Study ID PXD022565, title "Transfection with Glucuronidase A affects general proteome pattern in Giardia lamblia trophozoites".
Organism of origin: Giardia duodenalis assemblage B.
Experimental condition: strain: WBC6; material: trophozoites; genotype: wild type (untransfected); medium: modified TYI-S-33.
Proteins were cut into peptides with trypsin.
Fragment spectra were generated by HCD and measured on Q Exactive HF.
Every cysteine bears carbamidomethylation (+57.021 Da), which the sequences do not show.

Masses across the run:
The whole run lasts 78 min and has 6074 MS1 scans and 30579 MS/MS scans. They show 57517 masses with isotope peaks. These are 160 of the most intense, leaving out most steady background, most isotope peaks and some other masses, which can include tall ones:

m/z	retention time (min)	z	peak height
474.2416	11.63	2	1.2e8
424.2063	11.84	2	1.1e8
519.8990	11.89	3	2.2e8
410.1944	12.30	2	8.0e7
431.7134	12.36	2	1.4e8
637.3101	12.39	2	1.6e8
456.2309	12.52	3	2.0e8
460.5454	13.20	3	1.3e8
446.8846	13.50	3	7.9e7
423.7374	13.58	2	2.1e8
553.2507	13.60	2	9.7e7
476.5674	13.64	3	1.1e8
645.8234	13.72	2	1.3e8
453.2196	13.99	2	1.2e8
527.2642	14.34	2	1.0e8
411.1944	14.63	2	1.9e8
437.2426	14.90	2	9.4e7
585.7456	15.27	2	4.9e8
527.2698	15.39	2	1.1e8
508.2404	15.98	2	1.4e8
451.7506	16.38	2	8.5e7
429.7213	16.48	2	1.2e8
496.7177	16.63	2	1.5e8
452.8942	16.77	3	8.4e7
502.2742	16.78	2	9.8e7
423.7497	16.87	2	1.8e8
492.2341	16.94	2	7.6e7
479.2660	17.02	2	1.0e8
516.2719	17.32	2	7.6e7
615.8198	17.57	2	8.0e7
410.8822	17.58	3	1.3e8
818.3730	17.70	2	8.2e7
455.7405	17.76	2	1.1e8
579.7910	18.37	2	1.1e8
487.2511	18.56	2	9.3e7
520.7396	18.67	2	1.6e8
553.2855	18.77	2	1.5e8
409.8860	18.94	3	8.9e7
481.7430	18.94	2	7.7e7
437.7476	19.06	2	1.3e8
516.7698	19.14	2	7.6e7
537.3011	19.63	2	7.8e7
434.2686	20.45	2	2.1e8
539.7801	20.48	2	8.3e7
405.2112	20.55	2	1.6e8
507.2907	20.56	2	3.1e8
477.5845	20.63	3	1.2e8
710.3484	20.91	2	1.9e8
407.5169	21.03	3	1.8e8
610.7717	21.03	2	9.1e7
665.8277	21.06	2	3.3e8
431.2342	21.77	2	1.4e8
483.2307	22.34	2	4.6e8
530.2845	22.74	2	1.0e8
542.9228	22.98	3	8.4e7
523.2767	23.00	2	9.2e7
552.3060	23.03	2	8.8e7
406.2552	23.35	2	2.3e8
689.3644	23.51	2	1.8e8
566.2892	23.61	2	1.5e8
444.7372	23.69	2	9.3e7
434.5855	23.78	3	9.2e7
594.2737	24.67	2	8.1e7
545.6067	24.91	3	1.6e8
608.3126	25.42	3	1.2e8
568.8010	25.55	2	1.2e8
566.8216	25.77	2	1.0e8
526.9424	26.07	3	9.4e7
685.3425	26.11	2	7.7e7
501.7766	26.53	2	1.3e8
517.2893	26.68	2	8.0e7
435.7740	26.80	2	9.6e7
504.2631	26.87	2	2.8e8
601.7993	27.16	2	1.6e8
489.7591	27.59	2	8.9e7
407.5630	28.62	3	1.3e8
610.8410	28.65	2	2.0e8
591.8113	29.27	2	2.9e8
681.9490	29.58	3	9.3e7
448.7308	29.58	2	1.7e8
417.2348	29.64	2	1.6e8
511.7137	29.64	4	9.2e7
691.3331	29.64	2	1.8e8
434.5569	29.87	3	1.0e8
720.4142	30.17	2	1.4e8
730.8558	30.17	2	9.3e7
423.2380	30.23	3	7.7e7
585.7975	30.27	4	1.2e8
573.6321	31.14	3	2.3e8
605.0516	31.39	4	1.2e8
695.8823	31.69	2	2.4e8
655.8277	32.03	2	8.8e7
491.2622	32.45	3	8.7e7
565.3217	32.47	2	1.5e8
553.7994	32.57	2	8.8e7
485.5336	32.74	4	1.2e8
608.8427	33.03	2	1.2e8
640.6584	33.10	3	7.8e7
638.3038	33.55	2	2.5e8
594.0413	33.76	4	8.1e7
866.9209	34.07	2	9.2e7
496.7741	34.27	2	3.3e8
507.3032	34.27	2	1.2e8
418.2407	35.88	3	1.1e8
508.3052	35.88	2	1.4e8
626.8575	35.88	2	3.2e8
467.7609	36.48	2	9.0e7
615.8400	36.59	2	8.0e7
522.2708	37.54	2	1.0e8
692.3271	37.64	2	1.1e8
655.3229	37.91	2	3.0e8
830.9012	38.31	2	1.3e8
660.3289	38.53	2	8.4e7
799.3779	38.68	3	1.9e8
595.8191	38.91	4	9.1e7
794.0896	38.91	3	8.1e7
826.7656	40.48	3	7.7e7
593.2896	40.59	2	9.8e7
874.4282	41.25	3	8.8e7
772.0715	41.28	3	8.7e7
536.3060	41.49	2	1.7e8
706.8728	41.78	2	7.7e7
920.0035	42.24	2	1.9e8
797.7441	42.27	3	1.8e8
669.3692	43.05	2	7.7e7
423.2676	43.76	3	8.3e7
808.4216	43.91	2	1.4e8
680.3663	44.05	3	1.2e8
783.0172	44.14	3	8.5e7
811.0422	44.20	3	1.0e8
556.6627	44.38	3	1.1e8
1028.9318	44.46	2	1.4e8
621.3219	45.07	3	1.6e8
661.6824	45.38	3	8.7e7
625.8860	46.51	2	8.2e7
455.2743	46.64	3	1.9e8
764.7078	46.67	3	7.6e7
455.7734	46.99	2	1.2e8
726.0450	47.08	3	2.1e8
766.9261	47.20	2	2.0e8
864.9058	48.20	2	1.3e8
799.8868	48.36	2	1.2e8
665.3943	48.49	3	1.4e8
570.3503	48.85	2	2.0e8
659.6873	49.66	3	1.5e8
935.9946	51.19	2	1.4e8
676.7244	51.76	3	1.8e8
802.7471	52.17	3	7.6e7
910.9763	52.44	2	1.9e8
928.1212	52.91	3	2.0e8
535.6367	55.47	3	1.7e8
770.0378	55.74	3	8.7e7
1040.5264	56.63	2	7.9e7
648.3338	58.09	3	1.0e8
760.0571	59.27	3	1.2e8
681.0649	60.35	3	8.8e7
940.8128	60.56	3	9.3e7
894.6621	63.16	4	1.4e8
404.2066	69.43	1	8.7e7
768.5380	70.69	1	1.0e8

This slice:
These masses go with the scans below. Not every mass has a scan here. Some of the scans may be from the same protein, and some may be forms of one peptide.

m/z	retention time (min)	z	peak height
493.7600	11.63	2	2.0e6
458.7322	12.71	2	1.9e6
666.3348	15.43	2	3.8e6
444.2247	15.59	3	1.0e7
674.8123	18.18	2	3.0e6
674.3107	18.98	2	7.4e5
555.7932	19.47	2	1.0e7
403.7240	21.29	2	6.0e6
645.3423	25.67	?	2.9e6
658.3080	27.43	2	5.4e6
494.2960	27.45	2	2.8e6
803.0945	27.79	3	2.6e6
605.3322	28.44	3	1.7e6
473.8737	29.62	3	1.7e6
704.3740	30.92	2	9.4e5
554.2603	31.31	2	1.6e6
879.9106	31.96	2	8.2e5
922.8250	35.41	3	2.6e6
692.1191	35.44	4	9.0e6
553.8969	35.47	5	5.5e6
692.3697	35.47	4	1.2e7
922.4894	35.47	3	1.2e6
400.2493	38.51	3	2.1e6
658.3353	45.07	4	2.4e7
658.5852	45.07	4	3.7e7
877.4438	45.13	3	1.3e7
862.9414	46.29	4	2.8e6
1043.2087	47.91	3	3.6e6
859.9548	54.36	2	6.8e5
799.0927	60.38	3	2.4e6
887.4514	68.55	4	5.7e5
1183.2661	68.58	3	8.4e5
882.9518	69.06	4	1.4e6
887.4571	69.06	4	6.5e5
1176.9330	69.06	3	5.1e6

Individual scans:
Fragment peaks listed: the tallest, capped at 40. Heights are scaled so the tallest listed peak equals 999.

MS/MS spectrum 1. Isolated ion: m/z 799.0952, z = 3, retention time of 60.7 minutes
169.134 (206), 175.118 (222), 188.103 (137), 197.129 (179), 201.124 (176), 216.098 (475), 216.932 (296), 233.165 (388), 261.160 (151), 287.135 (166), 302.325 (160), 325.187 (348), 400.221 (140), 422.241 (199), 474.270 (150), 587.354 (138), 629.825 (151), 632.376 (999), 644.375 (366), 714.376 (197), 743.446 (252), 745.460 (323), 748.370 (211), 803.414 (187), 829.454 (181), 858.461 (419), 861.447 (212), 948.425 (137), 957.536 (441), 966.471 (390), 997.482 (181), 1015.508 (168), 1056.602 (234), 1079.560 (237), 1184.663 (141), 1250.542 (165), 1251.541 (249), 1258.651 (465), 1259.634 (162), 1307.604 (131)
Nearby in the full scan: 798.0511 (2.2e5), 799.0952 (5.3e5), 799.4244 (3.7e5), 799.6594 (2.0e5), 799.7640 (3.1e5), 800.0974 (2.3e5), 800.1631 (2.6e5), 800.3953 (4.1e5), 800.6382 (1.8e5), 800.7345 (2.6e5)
Peaks accounted for: y1+ 175.118, y2-NH3+ 287.135, PVQ internal 325.187, y3-NH3+ 400.221, y4+ 474.270, y5+ 587.354, y6+ 644.375, y7+ 743.446, y8+ 858.461, y9+ 957.536, b10-H2O+ 997.482, b10+ 1015.508, y10+ 1056.602, y11+ 1184.663
Candidate sequences:
- AFADGTIEPLPVQVVDVGIGLER (very likely, 90%)

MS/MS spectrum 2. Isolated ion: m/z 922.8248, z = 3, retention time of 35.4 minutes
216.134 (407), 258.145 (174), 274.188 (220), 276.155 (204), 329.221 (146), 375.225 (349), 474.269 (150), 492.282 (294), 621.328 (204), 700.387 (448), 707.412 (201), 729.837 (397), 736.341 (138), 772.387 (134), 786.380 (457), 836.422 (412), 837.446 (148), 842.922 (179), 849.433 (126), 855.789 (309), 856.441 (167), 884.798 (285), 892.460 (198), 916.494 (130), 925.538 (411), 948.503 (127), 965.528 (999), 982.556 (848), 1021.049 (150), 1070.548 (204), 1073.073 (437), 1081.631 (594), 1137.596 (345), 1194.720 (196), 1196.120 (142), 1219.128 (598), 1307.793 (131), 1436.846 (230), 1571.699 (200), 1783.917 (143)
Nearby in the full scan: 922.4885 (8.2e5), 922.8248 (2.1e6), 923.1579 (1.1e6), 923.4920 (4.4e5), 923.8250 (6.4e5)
Peaks accounted for: SK internal 216.134, y2-H2O+ 258.145, y2+ 276.155, b3+ 329.221, y3+ 375.225, b4-H2O+ 474.269, b4+ 492.282, b5+ 621.328, y6+ 700.387, b12++ 729.837, PCHVEL internal 736.341, b13++ 786.380, b7+ 836.422, b14++ 842.922, y22+++ 855.789, y23+++ 884.798, b15++ 892.460, p-H2O+++ 916.494, y8+ 925.538, y17++ 965.528, y9+ 982.556, y18-NH3++ 1021.049, y19++ 1073.073, y10+ 1081.631, y20++ 1137.596, y11+ 1194.720, b21++ 1196.120, y21++ 1219.128, y12+ 1307.793, y13+ 1436.846, b15+ 1783.917
Candidate sequences:
- ISKYESQPCHVELIVGPKPLDVEK via the M+1 peak (near certain, 99%)

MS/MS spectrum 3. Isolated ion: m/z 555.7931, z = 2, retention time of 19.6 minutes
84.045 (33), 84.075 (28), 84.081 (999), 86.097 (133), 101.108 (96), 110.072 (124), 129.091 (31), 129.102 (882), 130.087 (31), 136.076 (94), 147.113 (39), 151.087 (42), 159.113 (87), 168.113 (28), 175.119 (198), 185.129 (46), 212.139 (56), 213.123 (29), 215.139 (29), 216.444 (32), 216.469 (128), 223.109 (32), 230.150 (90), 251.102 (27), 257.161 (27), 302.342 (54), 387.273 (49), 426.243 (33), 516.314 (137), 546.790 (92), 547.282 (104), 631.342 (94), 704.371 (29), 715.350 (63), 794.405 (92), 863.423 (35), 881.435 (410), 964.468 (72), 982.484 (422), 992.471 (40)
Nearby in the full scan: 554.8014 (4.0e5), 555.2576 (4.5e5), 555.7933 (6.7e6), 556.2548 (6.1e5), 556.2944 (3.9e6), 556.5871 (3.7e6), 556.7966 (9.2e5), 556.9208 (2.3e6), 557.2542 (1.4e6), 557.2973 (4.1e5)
Peaks accounted for: E-H2O immonium 84.045, K-NH3 immonium 84.081, L/I immonium 86.097, a1+ 101.108, Y immonium 136.076, y1+ 175.119, b2-H2O+ 212.139, b2-NH3+ 213.123, SY-CO internal 223.109, b2+ 230.150, SY internal 251.102, y2-NH3+ 257.161, y3+ 387.273, y4+ 516.314, p-H2O++ 546.790, p-NH3++ 547.282, y5+ 631.342, y6+ 794.405, y7-H2O+ 863.423, y7+ 881.435, y8-H2O+ 964.468, y8+ 982.484
Candidate sequences:
- KTSYDEIVR (near certain, 99%)

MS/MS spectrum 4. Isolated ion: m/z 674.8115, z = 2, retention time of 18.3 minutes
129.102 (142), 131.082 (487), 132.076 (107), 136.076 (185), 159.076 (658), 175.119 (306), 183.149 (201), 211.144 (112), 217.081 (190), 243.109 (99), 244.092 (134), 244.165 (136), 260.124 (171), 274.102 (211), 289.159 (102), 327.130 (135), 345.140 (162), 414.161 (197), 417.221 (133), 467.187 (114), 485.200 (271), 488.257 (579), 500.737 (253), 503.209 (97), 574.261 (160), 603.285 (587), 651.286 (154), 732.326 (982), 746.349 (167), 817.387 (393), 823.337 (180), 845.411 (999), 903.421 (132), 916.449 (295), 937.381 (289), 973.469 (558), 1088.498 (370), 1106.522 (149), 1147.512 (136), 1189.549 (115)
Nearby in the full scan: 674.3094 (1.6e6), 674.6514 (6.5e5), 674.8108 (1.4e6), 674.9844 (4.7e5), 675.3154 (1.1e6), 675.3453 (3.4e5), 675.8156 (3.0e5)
Peaks accounted for: a2+ 131.082, b2+ 159.076, y1+ 175.119, TD internal 217.081, QN internal 243.109, DGA internal 244.092, b3+ 260.124, TDG internal 274.102, y2+ 289.159, ATDG internal 345.140, b5-H2O+ 414.161, y3+ 417.221, b6-H2O+ 485.200, y4+ 488.257, b6+ 503.209, y5+ 603.285, y6+ 732.326, y7+ 845.411, y8+ 916.449, y9+ 973.469, y10+ 1088.498, y11+ 1189.549
Candidate sequences:
- SATDGALEDAQNR via the M+1 peak (near certain, 99%)

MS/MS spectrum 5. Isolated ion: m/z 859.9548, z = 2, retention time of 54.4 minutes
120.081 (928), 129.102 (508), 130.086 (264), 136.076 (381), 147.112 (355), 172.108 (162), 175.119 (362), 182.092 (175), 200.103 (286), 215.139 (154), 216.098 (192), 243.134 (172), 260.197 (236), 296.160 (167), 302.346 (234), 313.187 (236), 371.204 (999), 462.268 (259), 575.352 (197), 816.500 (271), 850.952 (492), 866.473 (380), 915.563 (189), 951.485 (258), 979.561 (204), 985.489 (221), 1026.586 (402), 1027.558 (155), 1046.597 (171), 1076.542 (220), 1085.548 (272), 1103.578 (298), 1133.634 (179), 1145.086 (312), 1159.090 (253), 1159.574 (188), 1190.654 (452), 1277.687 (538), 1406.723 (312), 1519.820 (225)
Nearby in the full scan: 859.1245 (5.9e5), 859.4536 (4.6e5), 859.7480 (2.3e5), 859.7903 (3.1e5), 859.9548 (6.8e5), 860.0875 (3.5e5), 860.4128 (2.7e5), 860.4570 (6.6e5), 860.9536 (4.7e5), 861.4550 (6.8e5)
Peaks accounted for: a2+ 172.108, y1+ 175.119, b2-H2O+ 182.092, b2+ 200.103, b3-NH3+ 296.160, b3+ 313.187, y4+ 462.268, y5+ 575.352, y7+ 816.500, p-H2O++ 850.952, y8+ 915.563, y9+ 1046.597, y10+ 1133.634, y11+ 1190.654, y12+ 1277.687, y13+ 1406.723, y14+ 1519.820
Candidate sequences:
- QALESGSMVQLLSSLR (near certain, 99%)

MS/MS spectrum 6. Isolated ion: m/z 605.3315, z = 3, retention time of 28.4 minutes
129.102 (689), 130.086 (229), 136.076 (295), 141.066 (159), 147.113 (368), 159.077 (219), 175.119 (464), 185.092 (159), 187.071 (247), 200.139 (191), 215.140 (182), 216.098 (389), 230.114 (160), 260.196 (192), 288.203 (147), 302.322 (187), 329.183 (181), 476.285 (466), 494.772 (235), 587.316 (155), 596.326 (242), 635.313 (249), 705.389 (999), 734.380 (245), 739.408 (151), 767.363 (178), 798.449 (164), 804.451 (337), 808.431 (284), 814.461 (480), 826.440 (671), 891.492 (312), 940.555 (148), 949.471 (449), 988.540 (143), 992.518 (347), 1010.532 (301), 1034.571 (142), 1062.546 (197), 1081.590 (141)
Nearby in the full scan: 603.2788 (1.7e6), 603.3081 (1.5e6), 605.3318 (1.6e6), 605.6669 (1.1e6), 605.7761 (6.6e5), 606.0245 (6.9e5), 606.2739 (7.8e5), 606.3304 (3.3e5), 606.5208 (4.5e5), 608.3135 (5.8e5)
Peaks accounted for: a2+ 159.077, y1+ 175.119, SP internal 185.092, b2+ 187.071, TL internal 215.140, QS internal 216.098, TQ internal 230.114, y2+ 288.203, VTQ internal 329.183, y4+ 476.285, y9++ 494.772, y5-NH3+ 587.316, y6+ 705.389, b7+ 739.408, a8+ 798.449, y7+ 804.451, b8-H2O+ 808.431, y15++ 814.461, b8+ 826.440, y8+ 891.492, y9+ 988.540, b10-H2O+ 992.518, b10+ 1010.532
Candidate sequences:
- GESVRPLSPSVTQSTLR (near certain, 99%)

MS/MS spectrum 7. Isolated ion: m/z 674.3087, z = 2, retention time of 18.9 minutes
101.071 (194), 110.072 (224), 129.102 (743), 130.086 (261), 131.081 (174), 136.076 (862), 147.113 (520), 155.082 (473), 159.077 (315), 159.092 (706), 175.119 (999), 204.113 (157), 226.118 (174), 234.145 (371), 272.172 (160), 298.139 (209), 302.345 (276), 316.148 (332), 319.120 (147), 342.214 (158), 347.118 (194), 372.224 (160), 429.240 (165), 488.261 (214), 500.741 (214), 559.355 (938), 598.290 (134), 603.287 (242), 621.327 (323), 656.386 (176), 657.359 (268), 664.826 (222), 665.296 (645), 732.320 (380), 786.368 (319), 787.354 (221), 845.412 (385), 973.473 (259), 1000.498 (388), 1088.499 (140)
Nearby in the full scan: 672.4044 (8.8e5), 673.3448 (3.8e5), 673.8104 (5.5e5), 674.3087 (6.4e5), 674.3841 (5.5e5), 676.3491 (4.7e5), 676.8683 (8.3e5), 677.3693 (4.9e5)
Peaks accounted for: Q immonium 101.071, a2+ 131.081, b2+ 159.077, y1+ 175.119, y4+ 488.261, b7-H2O+ 598.290, y5+ 603.287, y7+ 845.412, y9+ 973.473, y10+ 1088.499
Candidate sequences:
- SATDGALEDAQNR (near certain, 99%)

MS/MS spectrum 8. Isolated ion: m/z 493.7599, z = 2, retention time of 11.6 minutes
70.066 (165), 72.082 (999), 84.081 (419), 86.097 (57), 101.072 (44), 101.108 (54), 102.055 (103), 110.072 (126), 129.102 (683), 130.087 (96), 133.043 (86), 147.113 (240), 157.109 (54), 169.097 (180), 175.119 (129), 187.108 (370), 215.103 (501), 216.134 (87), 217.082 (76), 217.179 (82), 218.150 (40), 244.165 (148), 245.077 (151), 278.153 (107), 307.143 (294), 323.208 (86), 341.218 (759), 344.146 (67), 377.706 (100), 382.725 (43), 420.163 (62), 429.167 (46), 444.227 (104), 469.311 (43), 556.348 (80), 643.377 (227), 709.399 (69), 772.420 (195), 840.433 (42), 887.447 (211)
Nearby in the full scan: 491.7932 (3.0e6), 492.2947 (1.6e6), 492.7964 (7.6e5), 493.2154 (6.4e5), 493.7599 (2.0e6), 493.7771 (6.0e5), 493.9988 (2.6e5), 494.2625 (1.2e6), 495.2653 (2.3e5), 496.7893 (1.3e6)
Peaks accounted for: P immonium 70.066, V immonium 72.082, K-NH3 immonium 84.081, K immonium 101.108, E immonium 102.055, y1-H2O+ 129.102, y1-NH3+ 130.087, y1+ 147.113, a2+ 187.108, b2+ 215.103, SK internal 216.134, ES internal 217.082, y2+ 244.165, DE internal 245.077, y3-H2O+ 323.208, y3+ 341.218, b3+ 344.146, y7-H2O++ 377.706, y8++ 444.227, y4+ 469.311, y5+ 556.348, y6+ 643.377, y7+ 772.420, y8+ 887.447
Candidate sequences:
- VDESSKPPK (near certain, 99%)

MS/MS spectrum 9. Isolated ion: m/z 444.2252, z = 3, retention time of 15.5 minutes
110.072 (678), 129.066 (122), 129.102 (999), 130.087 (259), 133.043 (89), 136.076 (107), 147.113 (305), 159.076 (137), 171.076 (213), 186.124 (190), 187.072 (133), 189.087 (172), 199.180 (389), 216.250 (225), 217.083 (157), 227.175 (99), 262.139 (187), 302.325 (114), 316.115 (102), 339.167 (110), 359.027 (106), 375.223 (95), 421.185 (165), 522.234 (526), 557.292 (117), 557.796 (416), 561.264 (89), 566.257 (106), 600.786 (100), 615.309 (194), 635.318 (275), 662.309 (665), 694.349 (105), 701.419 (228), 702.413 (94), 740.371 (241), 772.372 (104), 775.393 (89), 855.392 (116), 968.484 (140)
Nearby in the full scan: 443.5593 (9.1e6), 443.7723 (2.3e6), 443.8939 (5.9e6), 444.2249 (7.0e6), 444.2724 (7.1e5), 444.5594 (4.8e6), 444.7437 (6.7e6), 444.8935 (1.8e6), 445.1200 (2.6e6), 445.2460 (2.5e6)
Peaks accounted for: y1-H2O+ 129.102, y1-NH3+ 130.087, y1+ 147.113, a2+ 189.087, b2+ 217.083, y2+ 262.139, y3+ 375.223, y10++ 557.796, y11++ 615.309
Candidate sequences:
- TDSANRPVDIDK (very likely, 90%)
Likely co-fragmented peptide: KDAELHITGGCK [z=3] - y4+ 421.185, y5+ 522.234, b5+ 557.292, y6+ 635.318, b6+ 694.349, y7+ 772.372

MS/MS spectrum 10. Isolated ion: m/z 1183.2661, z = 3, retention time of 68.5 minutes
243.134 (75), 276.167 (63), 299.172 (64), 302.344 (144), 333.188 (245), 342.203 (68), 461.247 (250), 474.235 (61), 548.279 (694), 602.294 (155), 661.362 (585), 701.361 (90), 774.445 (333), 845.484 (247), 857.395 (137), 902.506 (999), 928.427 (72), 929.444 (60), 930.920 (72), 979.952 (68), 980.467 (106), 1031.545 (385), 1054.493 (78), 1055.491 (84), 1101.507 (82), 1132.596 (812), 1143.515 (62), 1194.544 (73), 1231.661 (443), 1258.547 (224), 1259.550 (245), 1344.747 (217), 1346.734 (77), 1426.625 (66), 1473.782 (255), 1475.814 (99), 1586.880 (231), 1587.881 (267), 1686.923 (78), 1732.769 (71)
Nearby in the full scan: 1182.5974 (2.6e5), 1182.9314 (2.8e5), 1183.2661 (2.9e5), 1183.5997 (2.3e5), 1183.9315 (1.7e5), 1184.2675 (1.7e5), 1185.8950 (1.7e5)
Peaks accounted for: IE internal 243.134, y2+ 276.167, AQV internal 299.172, y3+ 333.188, VIE internal 342.203, y4+ 461.247, PASFA internal 474.235, y5+ 548.279, PASFAQ internal 602.294, y6+ 661.362, y7+ 774.445, y8+ 845.484, b8+ 857.395, y9+ 902.506, b9+ 928.427, b19++ 979.952, y10+ 1031.545, y11+ 1132.596, b11+ 1143.515, b12-CH4SO+ 1194.544, y12+ 1231.661, b12+ 1258.547, b12+ isotope 1259.550, y13+ 1344.747, b14+ 1426.625, y14+ 1473.782, y15+ 1586.880, y15+ isotope 1587.881
Candidate sequences:
- GM[+15.9949]PTAHFVANTDPASFAQVIELVTEGAILSQGTR via the M+3 peak (very likely, 95%)

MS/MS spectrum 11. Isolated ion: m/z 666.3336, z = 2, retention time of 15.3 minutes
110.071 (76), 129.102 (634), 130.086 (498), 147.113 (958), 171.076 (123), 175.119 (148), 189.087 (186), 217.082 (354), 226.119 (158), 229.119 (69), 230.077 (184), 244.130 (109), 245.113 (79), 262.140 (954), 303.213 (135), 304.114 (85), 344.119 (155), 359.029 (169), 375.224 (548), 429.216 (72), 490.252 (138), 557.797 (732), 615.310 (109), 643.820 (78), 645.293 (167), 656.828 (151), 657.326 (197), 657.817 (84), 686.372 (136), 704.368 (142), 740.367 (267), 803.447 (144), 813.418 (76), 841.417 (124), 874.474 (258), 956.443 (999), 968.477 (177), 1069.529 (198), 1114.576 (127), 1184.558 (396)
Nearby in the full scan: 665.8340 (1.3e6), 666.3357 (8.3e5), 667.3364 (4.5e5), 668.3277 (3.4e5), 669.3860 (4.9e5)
Peaks accounted for: y1-H2O+ 129.102, y1-NH3+ 130.086, y1+ 147.113, a2+ 189.087, b2+ 217.082, DI internal 229.119, y2-H2O+ 244.130, y2-NH3+ 245.113, y2+ 262.140, b3+ 304.114, y3+ 375.224, y4+ 490.252, y10++ 557.797, y11++ 615.310, b6+ 645.293, p-H2O++ 656.828, p-NH3++ 657.326, y6+ 686.372, a8+ 813.418, b8+ 841.417, b9+ 956.443, b10+ 1069.529, y10+ 1114.576, b11+ 1184.558
Candidate sequences:
- TDSANRPVDIDK via the M+1 peak (near certain, 99%)

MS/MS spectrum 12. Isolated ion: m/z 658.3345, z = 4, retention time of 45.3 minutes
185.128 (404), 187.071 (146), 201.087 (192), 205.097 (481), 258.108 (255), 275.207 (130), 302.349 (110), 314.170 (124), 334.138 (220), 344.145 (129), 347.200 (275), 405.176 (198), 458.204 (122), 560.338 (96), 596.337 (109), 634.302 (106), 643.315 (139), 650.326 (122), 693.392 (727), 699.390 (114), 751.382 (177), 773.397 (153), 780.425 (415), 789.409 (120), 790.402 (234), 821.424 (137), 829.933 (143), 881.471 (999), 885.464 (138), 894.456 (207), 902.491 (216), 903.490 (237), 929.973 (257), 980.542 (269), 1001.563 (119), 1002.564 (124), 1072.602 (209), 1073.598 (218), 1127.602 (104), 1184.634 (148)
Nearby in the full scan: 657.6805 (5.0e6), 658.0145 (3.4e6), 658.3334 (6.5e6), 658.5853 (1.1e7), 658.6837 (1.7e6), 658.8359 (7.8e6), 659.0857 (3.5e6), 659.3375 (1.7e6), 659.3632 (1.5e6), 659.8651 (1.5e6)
Peaks accounted for: GE internal 187.071, EA internal 201.087, b2+ 205.097, GEA internal 258.108, y2+ 275.207, b3+ 334.138, LDD internal 344.145, y6++ 347.200, b4+ 405.176, PSCL internal 458.204, y5+ 596.337, y6+ 693.392, y7+ 780.425, y15++ 821.424, y8+ 881.471, y16++ 885.464, y9+ 980.542, y10+ 1127.602, y11+ 1184.634
Candidate sequences:
- FGEALDDLKPSCLGFVTSPSAYKK (near certain, 99%)
Likely co-fragmented peptide: IAELDDEIAVLNDGLKDK [z=3] - b2+ 185.128, b3+ 314.170, y5+ 560.338, y7+ 789.409, y8+ 902.491, y9+ 1001.563, y10+ 1072.602

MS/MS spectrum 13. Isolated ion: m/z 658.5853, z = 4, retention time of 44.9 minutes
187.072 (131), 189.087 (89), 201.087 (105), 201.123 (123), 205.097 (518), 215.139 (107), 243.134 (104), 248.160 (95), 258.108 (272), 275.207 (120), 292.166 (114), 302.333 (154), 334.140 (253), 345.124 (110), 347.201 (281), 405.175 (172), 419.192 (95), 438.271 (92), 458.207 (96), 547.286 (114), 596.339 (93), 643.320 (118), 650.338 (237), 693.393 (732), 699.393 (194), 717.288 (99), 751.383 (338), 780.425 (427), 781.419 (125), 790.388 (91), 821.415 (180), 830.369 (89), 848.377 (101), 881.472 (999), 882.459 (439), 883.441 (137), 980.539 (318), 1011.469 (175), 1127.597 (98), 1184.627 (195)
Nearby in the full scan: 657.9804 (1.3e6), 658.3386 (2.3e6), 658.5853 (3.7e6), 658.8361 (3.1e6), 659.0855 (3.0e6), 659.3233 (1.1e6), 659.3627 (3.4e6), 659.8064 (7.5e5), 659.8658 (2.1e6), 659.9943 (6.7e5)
Peaks accounted for: GE internal 187.072, TS internal 189.087, EA internal 201.087, VT internal 201.123, b2+ 205.097, GEA internal 258.108, y2+ 275.207, YK internal 292.166, b3+ 334.140, PSC internal 345.124, y6++ 347.201, b4+ 405.175, PSAY internal 419.192, y3+ 438.271, PSCL internal 458.207, PSAYK internal 547.286, y5+ 596.339, y6+ 693.393, y7+ 780.425, y15++ 821.415, y8+ 881.472, y9+ 980.539, y10+ 1127.597, y11+ 1184.627
Candidate sequences:
- FGEALDDLKPSCLGFVTSPSAYKK via the M+1 peak (near certain, 99%)

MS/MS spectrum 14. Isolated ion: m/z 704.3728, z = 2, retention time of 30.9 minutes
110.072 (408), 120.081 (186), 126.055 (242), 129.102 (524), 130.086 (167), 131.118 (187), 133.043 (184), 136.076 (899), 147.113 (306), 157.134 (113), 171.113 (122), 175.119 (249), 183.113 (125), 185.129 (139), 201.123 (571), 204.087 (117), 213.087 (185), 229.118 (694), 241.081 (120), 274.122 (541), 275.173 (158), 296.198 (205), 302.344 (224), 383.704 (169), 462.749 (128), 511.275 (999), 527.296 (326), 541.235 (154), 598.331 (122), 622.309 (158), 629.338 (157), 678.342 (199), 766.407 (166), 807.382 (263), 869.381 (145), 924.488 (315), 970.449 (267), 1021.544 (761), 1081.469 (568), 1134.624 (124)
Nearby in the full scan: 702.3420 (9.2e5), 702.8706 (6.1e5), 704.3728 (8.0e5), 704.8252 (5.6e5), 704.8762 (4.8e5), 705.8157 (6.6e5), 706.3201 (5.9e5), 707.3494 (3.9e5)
Peaks accounted for: C(cam) immonium 133.043, y1+ 175.119, b2+ 274.122, y9++ 462.749, y10++ 511.275, y5+ 527.296, y6+ 598.331, y9+ 924.488, y10+ 1021.544, y11+ 1134.624
Candidate sequences:
- LCLPPQTAPPGTR (near certain, 99%)

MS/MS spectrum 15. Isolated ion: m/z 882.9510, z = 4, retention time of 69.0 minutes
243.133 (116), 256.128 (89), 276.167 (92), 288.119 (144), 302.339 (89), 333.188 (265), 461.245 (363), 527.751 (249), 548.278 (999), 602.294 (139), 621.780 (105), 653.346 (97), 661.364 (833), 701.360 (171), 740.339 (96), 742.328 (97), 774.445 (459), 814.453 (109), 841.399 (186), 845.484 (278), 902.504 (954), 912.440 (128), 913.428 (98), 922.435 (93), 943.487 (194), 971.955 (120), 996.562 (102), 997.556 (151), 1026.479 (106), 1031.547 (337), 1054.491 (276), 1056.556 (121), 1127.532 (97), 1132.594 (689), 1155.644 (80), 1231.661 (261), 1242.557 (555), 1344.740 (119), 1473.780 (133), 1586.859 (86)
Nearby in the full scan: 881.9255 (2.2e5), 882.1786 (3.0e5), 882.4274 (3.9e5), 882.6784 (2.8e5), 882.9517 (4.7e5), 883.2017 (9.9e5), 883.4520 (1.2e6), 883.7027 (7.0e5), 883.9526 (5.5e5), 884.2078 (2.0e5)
Peaks accounted for: IE internal 243.133, PAS internal 256.128, y2+ 276.167, TEG internal 288.119, y3+ 333.188, y4+ 461.245, y5+ 548.278, PASFAQ internal 602.294, b12++ 621.780, y6+ 661.364, b15-H2O++ 740.339, b7+ 742.328, y7+ 774.445, b8+ 841.399, y8+ 845.484, y9+ 902.504, b9+ 912.440, b18-H2O++ 913.428, b18++ 922.435, b19++ 971.955, b10+ 1026.479, y10+ 1031.547, b11+ 1127.532, y11+ 1132.594, y12+ 1231.661, b12+ 1242.557, y13+ 1344.740, y14+ 1473.780, y15+ 1586.859
Candidate sequences:
- GMPTAHFVANTDPASFAQVIELVTEGAILSQGTR (near certain, 99%)

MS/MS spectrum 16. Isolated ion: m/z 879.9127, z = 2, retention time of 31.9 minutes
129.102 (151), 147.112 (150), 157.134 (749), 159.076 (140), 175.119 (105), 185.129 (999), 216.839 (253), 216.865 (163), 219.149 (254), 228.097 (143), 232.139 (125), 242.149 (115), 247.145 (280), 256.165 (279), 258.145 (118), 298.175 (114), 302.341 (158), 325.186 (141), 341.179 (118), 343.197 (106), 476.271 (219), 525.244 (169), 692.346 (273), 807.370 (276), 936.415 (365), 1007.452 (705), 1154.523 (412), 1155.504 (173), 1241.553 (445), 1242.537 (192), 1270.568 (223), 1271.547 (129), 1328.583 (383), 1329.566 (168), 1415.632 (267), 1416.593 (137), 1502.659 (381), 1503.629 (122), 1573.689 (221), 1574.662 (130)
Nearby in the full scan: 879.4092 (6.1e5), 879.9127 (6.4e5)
Peaks accounted for: y1-H2O+ 129.102, y1+ 147.112, a2+ 157.134, AS internal 159.076, b2+ 185.129, b3+ 256.165, y2-H2O+ 258.145, b4-H2O+ 325.186, b4+ 343.197, y4+ 476.271, y6+ 692.346, y7+ 807.370, y8+ 936.415, y9+ 1007.452, y10+ 1154.523, y11+ 1241.553, y12+ 1328.583, y14+ 1502.659, y15+ 1573.689
Candidate sequences:
- ALASSSSFAEDTDSLEK via the M+1 peak (near certain, 99%)

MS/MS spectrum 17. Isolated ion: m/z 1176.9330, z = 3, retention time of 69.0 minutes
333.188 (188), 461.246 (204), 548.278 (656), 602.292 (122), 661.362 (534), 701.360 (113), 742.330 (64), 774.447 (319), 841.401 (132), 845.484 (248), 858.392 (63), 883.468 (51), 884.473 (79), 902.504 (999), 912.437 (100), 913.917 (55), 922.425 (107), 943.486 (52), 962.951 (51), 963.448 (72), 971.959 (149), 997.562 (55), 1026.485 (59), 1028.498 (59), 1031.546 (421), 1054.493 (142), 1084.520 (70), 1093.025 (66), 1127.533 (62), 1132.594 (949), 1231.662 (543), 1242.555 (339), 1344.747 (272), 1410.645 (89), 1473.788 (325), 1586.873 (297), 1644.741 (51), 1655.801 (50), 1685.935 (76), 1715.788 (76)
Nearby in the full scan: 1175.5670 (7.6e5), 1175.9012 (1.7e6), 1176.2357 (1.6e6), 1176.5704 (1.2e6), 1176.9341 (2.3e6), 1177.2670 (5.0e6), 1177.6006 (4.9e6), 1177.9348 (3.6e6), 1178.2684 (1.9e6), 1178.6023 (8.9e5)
Same neutral mass as scan 15, in a different charge state and at about the same time. The peaks in common include scan 15's y8+, y9+, y10+, y11+, y12+, y13+, y14+ and y15+.
Peaks accounted for: y3+ 333.188, y4+ 461.246, y5+ 548.278, PASFAQ internal 602.292, y6+ 661.362, b7+ 742.330, y7+ 774.447, b8+ 841.401, y8+ 845.484, b17++ 858.392, y9+ 902.504, b9+ 912.437, b18-NH3++ 913.917, b18++ 922.425, b19-H2O++ 962.951, b19-NH3++ 963.448, b19++ 971.959, b10+ 1026.485, b20++ 1028.498, y10+ 1031.546, b21++ 1093.025, b11+ 1127.533, y11+ 1132.594, y12+ 1231.662, b12+ 1242.555, y13+ 1344.747, b14+ 1410.645, y14+ 1473.788, y15+ 1586.873, b16+ 1644.741, y16+ 1685.935, b17+ 1715.788
Candidate sequences:
- GMPTAHFVANTDPASFAQVIELVTEGAILSQGTR (near certain, 99%)

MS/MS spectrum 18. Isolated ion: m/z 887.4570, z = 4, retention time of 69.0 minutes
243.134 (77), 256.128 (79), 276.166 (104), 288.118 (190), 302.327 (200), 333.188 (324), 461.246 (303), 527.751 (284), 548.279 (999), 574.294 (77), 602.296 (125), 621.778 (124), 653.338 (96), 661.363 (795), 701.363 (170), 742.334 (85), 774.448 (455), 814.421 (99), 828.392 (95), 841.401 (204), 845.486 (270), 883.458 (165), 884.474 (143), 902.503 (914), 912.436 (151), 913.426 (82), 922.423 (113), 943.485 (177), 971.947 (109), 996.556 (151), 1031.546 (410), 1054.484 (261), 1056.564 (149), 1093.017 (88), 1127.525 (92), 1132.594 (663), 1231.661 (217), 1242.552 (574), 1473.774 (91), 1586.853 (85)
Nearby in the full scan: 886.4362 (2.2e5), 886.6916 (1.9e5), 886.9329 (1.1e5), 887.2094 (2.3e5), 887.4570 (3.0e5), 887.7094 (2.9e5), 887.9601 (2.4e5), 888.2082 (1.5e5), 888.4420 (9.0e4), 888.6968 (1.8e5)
Peaks accounted for: IE internal 243.134, y2+ 276.166, TEG internal 288.118, y3+ 333.188, y4+ 461.246, y5+ 548.279, b12++ 621.778, PTAHFV internal 653.338, y6+ 661.363, b7+ 742.334, y7+ 774.448, b8+ 841.401, y8+ 845.486, y9+ 902.503, b9+ 912.436, y10+ 1031.546, b11+ 1127.525, y11+ 1132.594, y12+ 1231.661, b12+ 1242.552, y14+ 1473.774
Candidate sequences:
- GMPTAHFVANTDP[+15.9949]ASFAQVIELVTEGAILSQGTR via the M+2 peak (very likely, 90%)

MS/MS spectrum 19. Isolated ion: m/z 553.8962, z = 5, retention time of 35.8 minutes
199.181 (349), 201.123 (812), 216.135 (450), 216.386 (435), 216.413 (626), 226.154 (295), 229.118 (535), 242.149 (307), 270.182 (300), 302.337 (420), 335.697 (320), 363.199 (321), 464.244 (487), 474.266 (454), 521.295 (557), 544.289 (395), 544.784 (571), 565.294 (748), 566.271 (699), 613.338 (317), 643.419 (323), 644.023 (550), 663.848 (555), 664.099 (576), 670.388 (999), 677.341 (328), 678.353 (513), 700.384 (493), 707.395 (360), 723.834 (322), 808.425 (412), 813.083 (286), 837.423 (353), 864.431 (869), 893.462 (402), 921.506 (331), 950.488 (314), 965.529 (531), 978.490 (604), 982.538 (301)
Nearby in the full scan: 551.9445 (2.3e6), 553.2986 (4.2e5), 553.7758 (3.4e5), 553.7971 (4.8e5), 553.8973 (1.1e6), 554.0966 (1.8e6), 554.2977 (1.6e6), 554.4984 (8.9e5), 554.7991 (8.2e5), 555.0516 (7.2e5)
Peaks accounted for: b2+ 201.123, b4-H2O+ 474.266, y17+++ 644.023, y6+ 700.384, y21+++ 813.083, y17++ 965.529, y9+ 982.538
Candidate sequences:
- ISKYESQPCHVELIVGPKPLDVEK (toss-up, 60%)

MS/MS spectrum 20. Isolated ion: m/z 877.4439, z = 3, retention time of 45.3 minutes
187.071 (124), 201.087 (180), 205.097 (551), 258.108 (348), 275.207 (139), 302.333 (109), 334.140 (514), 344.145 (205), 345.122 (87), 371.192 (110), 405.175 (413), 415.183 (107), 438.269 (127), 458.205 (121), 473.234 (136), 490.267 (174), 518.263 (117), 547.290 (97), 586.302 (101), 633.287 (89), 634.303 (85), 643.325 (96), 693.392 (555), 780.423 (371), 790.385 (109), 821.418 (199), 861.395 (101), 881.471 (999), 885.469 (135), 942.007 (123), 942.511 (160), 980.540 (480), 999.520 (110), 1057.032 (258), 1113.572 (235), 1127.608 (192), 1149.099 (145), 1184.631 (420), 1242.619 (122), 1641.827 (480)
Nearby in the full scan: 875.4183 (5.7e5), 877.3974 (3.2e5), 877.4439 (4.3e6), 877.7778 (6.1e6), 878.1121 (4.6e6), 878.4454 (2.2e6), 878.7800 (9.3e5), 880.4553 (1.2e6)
The same neutral mass as scan 12, in a different charge state and at about the same time. The peaks in common include scan 12's y6+, y7+, y8+, y9+, y10+, y11+, y15++ and y16++.
Peaks accounted for: GE internal 187.071, EA internal 201.087, b2+ 205.097, GEA internal 258.108, y2+ 275.207, b3+ 334.140, LDD internal 344.145, PSC internal 345.122, GEAL internal 371.192, b4+ 405.175, ALDD internal 415.183, y3+ 438.269, PSCL internal 458.205, a5+ 490.267, b5+ 518.263, PSAYK internal 547.290, b6+ 633.287, y6+ 693.392, y7+ 780.423, y15++ 821.418, b8+ 861.395, y8+ 881.471, y16++ 885.469, y17++ 942.007, y17++ isotope 942.511, y9+ 980.540, y18++ 999.520, y19++ 1057.032, y20++ 1113.572, y10+ 1127.608, y21++ 1149.099, y11+ 1184.631, b23++ 1242.619, y15+ 1641.827
Candidate sequences:
- FGEALDDLKPSCLGFVTSPSAYKK (near certain, 99%)

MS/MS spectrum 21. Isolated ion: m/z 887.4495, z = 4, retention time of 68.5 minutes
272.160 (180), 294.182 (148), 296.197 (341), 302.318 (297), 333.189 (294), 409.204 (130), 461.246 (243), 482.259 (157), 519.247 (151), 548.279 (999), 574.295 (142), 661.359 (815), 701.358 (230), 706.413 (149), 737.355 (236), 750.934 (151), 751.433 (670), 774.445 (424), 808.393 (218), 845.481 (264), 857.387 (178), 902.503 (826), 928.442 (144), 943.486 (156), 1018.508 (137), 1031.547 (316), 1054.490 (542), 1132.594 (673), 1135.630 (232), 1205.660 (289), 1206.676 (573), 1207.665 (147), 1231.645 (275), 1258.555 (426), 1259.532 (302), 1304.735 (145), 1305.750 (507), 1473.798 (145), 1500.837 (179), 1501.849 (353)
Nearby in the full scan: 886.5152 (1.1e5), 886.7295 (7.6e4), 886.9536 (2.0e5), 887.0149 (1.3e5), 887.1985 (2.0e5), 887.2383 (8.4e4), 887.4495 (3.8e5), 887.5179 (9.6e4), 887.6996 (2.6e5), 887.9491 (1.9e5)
Peaks accounted for: y3+ 333.189, y4+ 461.246, y5+ 548.279, y6+ 661.359, y7+ 774.445, y8+ 845.481, b8+ 857.387, y9+ 902.503, b9+ 928.442, y10+ 1031.547, y11+ 1132.594, y12+ 1231.645, b12+ 1258.555, y14+ 1473.798
Candidate sequences:
- GM[+15.9949]PTAHFVANTDPASFAQVIELVTEGAILSQGTR via the M+2 peak (very likely, 85%)

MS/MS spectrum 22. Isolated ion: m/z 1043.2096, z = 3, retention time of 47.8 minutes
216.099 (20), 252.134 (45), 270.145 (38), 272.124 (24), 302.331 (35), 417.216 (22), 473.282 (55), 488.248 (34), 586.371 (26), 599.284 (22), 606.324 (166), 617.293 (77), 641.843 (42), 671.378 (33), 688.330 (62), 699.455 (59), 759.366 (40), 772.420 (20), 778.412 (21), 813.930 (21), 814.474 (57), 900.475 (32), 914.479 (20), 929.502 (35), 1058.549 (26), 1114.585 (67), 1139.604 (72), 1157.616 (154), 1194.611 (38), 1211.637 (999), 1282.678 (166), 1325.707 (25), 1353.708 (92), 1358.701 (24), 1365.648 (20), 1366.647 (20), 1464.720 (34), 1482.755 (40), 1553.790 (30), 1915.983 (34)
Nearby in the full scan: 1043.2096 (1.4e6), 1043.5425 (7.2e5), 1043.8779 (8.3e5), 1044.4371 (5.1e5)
Peaks accounted for: PAT-H2O internal 252.134, PAT internal 270.145, AEA internal 272.124, PATF internal 417.216, y4+ 473.282, PATFA internal 488.248, y5+ 586.371, y11++ 606.324, PATFAE internal 617.293, y12++ 641.843, b6+ 671.378, y6+ 699.455, b7+ 772.420, b15-H2O++ 778.412, b16-H2O++ 813.930, y7+ 814.474, b8+ 900.475, y8+ 929.502, b10+ 1058.549, y10+ 1114.585, b11-H2O+ 1139.604, b11+ 1157.616, y11-NH3+ 1194.611, y11+ 1211.637, y12+ 1282.678, b13+ 1325.707, y13+ 1353.708, y14+ 1482.755, y15+ 1553.790, b19+ 1915.983
Candidate sequences:
- TKEQLATQGTVPATFAEAAPANDDLINALR via the M+1 peak (near certain, 99%)

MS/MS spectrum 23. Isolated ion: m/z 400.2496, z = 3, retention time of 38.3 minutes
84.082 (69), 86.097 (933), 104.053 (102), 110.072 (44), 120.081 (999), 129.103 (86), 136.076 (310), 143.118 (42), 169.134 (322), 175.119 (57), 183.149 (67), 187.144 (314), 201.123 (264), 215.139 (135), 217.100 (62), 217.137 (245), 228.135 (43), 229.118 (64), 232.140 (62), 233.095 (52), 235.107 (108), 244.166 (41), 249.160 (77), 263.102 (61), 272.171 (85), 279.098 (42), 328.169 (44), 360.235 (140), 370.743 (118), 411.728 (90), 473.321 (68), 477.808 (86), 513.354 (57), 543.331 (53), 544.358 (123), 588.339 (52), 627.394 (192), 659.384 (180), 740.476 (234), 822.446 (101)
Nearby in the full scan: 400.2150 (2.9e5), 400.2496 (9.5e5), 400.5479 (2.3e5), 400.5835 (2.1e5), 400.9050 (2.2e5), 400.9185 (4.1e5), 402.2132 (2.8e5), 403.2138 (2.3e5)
Peaks accounted for: K-NH3 immonium 84.082, L/I immonium 86.097, M immonium 104.053, y1+ 175.119, a2+ 217.137, y2+ 272.171, b3-H2O+ 328.169, y6++ 370.743, y8++ 477.808, y4+ 513.354, y9++ 543.331, y5+ 627.394, y6+ 740.476
Candidate sequences:
- IMTILNLKPR (near certain, 99%)

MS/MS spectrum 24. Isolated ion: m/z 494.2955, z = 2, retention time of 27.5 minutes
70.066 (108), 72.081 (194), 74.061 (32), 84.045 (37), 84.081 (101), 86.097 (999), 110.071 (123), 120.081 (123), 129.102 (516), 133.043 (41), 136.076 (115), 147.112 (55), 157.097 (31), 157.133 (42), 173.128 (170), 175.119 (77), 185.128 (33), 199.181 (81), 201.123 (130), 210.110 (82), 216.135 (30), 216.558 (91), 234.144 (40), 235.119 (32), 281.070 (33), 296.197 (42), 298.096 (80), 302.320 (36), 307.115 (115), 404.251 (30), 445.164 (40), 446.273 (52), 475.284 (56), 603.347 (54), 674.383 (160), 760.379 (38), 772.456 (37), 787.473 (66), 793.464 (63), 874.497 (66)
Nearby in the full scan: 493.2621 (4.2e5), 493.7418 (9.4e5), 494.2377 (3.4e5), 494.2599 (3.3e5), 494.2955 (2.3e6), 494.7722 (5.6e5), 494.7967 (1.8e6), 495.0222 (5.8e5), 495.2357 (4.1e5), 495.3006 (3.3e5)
Peaks accounted for: Q-NH3 immonium 84.045, K-NH3 immonium 84.081, L/I immonium 86.097, y1-H2O+ 129.102, y1+ 147.112, IA-CO internal 157.133, a2+ 173.128, IA internal 185.128, b2+ 201.123, y2-H2O+ 216.135, y2+ 234.144, b3-H2O+ 296.197, y4+ 404.251, y5+ 475.284, y6+ 603.347, y7+ 674.383, y8+ 787.473, y9+ 874.497
Candidate sequences:
- LSIAQAGLSK (near certain, 99%)

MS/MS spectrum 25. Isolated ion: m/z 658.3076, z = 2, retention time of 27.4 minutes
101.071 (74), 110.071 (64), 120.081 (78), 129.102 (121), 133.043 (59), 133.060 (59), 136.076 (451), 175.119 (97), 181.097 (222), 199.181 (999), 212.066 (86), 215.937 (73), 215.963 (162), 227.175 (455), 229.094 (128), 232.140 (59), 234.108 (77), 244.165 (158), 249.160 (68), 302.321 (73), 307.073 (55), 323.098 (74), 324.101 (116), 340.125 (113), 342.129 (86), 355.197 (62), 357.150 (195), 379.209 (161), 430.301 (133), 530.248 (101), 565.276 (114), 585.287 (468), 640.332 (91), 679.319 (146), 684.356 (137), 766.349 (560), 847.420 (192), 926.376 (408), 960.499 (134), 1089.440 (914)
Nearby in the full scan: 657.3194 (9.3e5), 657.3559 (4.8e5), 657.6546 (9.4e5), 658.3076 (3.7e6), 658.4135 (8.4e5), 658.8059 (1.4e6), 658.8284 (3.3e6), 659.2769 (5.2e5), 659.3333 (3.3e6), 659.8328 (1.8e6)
Peaks accounted for: F immonium 120.081, C(cam) immonium 133.043, Y immonium 136.076, y1+ 175.119, a2+ 199.181, b2+ 227.175, y2+ 232.140, YC internal 324.101, y3+ 379.209, y5+ 565.276, y6+ 679.319, y7+ 766.349, y8+ 926.376, y9+ 1089.440
Candidate sequences:
- IIYCSNGEFGR (near certain, 99%)
Likely co-fragmented peptide: NNQLYVPDEPK [z=2] - b2+ 229.094, y2+ 244.165, b3+ 357.150, y5+ 585.287, y6+ 684.356, y7+ 847.420, y8+ 960.499

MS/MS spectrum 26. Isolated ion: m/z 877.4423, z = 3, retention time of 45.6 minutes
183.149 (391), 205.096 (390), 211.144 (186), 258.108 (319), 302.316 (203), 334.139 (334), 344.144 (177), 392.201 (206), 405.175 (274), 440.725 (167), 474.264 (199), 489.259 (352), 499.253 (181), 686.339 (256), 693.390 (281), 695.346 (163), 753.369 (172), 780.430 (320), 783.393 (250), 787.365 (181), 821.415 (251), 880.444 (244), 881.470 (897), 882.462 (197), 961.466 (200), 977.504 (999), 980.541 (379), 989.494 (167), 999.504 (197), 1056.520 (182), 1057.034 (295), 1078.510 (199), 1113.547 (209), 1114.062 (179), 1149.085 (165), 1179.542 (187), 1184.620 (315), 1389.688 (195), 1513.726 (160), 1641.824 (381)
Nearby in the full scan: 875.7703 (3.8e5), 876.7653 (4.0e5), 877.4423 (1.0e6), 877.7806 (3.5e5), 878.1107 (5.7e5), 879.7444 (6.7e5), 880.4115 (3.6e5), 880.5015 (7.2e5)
The same neutral mass as scan 12, in a different charge state and at about the same time. The peaks in common include scan 12's b3+, b4+, y6+, y7+, y8+, y9+, y11+ and y15++.
Peaks accounted for: b2+ 205.096, GEA internal 258.108, b3+ 334.139, LDD internal 344.144, b4+ 405.175, y6+ 693.390, y7+ 780.430, y15++ 821.415, y8+ 881.470, y9+ 980.541, b9+ 989.494, y19++ 1057.034, y21++ 1149.085, y11+ 1184.620, y15+ 1641.824
Candidate sequences:
- FGEALDDLKPSCLGFVTSPSAYKK (very likely, 90%)

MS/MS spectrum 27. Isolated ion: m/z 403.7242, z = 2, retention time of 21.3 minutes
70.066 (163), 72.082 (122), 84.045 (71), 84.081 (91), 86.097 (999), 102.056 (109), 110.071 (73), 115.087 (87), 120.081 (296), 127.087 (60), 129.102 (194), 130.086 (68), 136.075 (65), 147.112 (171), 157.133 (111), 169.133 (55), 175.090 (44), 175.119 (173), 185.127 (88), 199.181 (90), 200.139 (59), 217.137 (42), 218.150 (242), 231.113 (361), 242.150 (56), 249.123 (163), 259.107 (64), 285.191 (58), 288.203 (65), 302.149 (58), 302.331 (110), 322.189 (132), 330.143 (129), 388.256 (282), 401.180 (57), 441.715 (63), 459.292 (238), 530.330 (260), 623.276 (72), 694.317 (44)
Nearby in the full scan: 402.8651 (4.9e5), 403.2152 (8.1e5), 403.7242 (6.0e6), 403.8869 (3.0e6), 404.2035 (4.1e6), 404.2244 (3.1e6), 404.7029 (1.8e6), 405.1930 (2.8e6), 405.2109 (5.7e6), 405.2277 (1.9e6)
Peaks accounted for: E-H2O immonium 84.045, K-NH3 immonium 84.081, L/I immonium 86.097, a1+ 102.056, F immonium 120.081, y1-H2O+ 129.102, y1-NH3+ 130.086, y1+ 147.112, IA-CO internal 157.133, IA internal 185.127, y2-H2O+ 200.139, y2+ 218.150, AGI internal 242.150, a2+ 249.123, b2-H2O+ 259.107, b3-H2O+ 330.143, y4+ 388.256, b4-H2O+ 401.180, y5+ 459.292, y6+ 530.330
Candidate sequences:
- EFAAGIAK (near certain, 99%)

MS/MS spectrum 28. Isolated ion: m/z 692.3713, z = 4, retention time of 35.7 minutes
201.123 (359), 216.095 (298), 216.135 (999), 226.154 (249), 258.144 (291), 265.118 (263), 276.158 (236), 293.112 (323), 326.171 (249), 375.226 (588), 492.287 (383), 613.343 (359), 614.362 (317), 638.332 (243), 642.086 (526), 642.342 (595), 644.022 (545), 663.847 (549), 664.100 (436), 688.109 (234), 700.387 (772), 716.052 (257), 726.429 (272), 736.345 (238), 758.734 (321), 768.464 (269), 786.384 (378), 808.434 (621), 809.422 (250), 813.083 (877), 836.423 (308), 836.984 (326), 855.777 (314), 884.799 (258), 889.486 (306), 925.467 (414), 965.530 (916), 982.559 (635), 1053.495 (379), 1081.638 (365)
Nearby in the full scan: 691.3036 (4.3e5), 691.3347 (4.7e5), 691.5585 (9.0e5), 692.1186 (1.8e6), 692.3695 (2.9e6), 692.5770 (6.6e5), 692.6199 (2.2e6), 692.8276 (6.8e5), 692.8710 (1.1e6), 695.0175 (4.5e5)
Peaks accounted for: b2+ 201.123, SK internal 216.135, PK internal 226.154, y2-H2O+ 258.144, YE-CO internal 265.118, y2+ 276.158, YE internal 293.112, PLD internal 326.171, y3+ 375.226, b4+ 492.287, y17+++ 644.022, y23++++ 663.847, y23++++ isotope 664.100, y6+ 700.387, PCHVEL internal 736.345, y20+++ 758.734, y14++ 768.464, b13++ 786.384, y21+++ 813.083, b7+ 836.423, y15++ 836.984, y22+++ 855.777, y23+++ 884.799, y17++ 965.530, y9+ 982.559, y10+ 1081.638
Candidate sequences:
- ISKYESQPCHVELIVGPKPLDVEK via the M+1 peak (near certain, 99%)

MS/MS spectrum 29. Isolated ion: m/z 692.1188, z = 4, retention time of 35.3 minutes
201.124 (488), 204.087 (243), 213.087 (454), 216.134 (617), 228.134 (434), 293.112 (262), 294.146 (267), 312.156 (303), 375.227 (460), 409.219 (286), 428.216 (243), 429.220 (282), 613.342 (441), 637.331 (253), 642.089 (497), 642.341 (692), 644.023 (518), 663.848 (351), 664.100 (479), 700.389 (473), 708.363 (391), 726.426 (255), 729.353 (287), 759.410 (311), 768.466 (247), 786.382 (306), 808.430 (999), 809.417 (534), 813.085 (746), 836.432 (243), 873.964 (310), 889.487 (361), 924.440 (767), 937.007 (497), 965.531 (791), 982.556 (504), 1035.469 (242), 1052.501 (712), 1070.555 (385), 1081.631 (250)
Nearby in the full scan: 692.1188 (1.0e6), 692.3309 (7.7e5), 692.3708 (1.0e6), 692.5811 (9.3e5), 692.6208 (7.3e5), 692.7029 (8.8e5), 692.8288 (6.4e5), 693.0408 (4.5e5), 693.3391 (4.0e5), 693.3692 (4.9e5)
Peaks accounted for: b2+ 201.124, y3+ 375.227, y22++++ 642.089, y22++++ isotope 642.341, y17+++ 644.023, y23++++ 663.848, y23++++ isotope 664.100, y6+ 700.389, b6+ 708.363, b20+++ 759.410, y14++ 768.466, b13++ 786.382, y21+++ 813.085, y17++ 965.531, y9+ 982.556, y10+ 1081.631
Candidate sequences:
- ISKYESQPCHVELIVGPKPLDVEK (very likely, 90%)

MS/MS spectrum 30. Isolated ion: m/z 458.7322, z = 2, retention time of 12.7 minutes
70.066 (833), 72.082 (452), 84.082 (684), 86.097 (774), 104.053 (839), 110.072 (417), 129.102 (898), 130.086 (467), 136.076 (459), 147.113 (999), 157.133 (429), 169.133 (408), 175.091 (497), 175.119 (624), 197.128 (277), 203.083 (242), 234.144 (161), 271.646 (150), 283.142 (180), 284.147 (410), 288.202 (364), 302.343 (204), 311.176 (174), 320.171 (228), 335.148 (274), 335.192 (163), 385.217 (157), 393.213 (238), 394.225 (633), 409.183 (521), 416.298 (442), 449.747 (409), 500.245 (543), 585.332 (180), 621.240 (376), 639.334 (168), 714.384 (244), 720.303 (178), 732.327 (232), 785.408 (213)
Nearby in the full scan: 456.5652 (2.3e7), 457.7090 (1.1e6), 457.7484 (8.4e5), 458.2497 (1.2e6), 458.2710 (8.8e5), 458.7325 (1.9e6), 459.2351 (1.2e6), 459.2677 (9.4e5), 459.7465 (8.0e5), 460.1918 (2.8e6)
Peaks accounted for: K-NH3 immonium 84.082, L/I immonium 86.097, M immonium 104.053, H immonium 110.072, y1-H2O+ 129.102, y1-NH3+ 130.086, y1+ 147.113, a2+ 175.091, b2+ 203.083, y2+ 234.144, y3+ 335.192, y7++ 393.213, y5+ 585.332, y6+ 714.384, y7+ 785.408
Candidate sequences:
- MAEHLTSK (near certain, 99%)

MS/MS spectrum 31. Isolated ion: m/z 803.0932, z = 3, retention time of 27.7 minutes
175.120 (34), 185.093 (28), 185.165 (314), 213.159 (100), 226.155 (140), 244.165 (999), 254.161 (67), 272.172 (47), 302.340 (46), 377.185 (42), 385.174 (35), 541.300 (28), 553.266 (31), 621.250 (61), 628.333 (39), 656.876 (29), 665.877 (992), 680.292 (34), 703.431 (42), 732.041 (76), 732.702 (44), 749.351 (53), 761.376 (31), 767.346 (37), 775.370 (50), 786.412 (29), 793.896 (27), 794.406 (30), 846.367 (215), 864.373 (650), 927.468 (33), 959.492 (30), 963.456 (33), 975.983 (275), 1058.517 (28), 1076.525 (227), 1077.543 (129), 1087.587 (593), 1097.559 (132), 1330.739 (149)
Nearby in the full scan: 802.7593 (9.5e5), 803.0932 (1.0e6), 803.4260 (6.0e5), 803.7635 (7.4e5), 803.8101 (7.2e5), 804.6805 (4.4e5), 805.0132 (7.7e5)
Peaks accounted for: PS internal 185.093, a2+ 185.165, b2+ 213.159, y2-H2O+ 226.155, y2+ 244.165, PR internal 254.161, PATD internal 385.174, PSGYTD internal 621.250, y6+ 628.333, y13-H2O++ 656.876, y13++ 665.877, y21+++ 732.041, b10-H2O+ 1058.517, b10+ 1076.525, y21++ 1097.559, y13+ 1330.739
Candidate sequences:
- IVPSGYTDKDPRPLAPAPATDPK via the M+1 peak (toss-up, 60%)

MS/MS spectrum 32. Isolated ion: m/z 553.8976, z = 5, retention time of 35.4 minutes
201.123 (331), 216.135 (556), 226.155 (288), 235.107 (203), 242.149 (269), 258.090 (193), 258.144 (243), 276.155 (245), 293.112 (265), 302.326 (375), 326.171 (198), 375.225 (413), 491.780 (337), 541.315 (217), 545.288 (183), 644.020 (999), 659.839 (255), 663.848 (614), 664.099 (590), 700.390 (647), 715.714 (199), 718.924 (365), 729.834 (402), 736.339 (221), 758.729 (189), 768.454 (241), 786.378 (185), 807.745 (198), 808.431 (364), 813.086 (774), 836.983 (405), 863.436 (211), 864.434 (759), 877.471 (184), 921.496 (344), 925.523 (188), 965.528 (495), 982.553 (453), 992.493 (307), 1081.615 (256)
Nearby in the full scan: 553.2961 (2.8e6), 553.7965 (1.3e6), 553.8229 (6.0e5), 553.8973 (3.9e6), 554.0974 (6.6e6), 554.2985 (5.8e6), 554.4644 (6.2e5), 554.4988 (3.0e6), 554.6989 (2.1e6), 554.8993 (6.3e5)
Same neutral mass as scan 29, in a different charge state and at about the same time. Recurring here: that scan's y3+, y6+, y9+, y10+, y14++, y17++, y17+++ and y21+++.
Peaks accounted for: b2+ 201.123, SK internal 216.135, PK internal 226.155, PC internal 258.090, y2-H2O+ 258.144, y2+ 276.155, YE internal 293.112, PLD internal 326.171, y3+ 375.225, y9++ 491.780, y10++ 541.315, y17+++ 644.020, y6+ 700.390, y19+++ 715.714, y13++ 718.924, b12++ 729.834, PCHVEL internal 736.339, y20+++ 758.729, y14++ 768.454, b13++ 786.378, y21+++ 813.086, y15++ 836.983, y8+ 925.523, y17++ 965.528, y9+ 982.553, y10+ 1081.615
Candidate sequences:
- ISKYESQPCHVELIVGPKPLDVEK (near certain, 99%)

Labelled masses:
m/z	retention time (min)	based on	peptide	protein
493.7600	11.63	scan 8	VDESSKPPK	-
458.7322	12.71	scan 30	MAEHLTSK	Methionyl-tRNA synthetase (A0A132NNG2)
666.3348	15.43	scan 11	TDSANRPVDIDK via the M+1 peak	-
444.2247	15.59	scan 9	TDSANRPVDIDK	-
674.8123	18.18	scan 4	SATDGALEDAQNR via the M+1 peak	-
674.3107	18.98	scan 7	SATDGALEDAQNR	-
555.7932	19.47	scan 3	KTSYDEIVR	-
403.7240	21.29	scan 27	EFAAGIAK	Methionyl-tRNA synthetase (A0A132NNG2)
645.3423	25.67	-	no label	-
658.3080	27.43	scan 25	IIYCSNGEFGR	-
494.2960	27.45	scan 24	LSIAQAGLSK	-
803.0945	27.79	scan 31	IVPSGYTDKDPRPLAPAPATDPK via the M+1 peak (uncertain)	-
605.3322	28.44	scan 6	GESVRPLSPSVTQSTLR	-
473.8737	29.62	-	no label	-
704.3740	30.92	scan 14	LCLPPQTAPPGTR	Methionyl-tRNA synthetase (A0A132NNG2)
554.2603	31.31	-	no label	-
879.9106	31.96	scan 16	ALASSSSFAEDTDSLEK via the M+1 peak	-
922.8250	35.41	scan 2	ISKYESQPCHVELIVGPKPLDVEK via the M+1 peak	-
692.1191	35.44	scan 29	ISKYESQPCHVELIVGPKPLDVEK	-
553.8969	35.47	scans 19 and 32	ISKYESQPCHVELIVGPKPLDVEK	-
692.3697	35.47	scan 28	ISKYESQPCHVELIVGPKPLDVEK via the M+1 peak	-
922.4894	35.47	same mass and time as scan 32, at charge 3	ISKYESQPCHVELIVGPKPLDVEK	-
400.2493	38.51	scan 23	IMTILNLKPR	Methionyl-tRNA synthetase (A0A132NNG2)
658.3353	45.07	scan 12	FGEALDDLKPSCLGFVTSPSAYKK	-
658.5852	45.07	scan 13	FGEALDDLKPSCLGFVTSPSAYKK via the M+1 peak	-
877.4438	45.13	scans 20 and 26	FGEALDDLKPSCLGFVTSPSAYKK	-
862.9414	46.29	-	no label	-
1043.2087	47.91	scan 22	TKEQLATQGTVPATFAEAAPANDDLINALR via the M+1 peak	-
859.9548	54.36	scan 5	QALESGSMVQLLSSLR	-
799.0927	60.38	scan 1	AFADGTIEPLPVQVVDVGIGLER	-
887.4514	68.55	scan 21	GM[+15.9949]PTAHFVANTDPASFAQVIELVTEGAILSQGTR via the M+2 peak	-
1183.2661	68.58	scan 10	GM[+15.9949]PTAHFVANTDPASFAQVIELVTEGAILSQGTR via the M+3 peak	-
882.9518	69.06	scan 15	GMPTAHFVANTDPASFAQVIELVTEGAILSQGTR	-
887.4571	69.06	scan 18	GMPTAHFVANTDP[+15.9949]ASFAQVIELVTEGAILSQGTR via the M+2 peak	-
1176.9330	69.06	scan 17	GMPTAHFVANTDPASFAQVIELVTEGAILSQGTR	-

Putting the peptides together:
- Scans 14, 23, 27 and 30: 4 peptides of Methionyl-tRNA synthetase (QR46_4404, A0A132NNG2). These scans cover residues 110-117, 129-138, 167-179 and 208-215 of its 245 residues.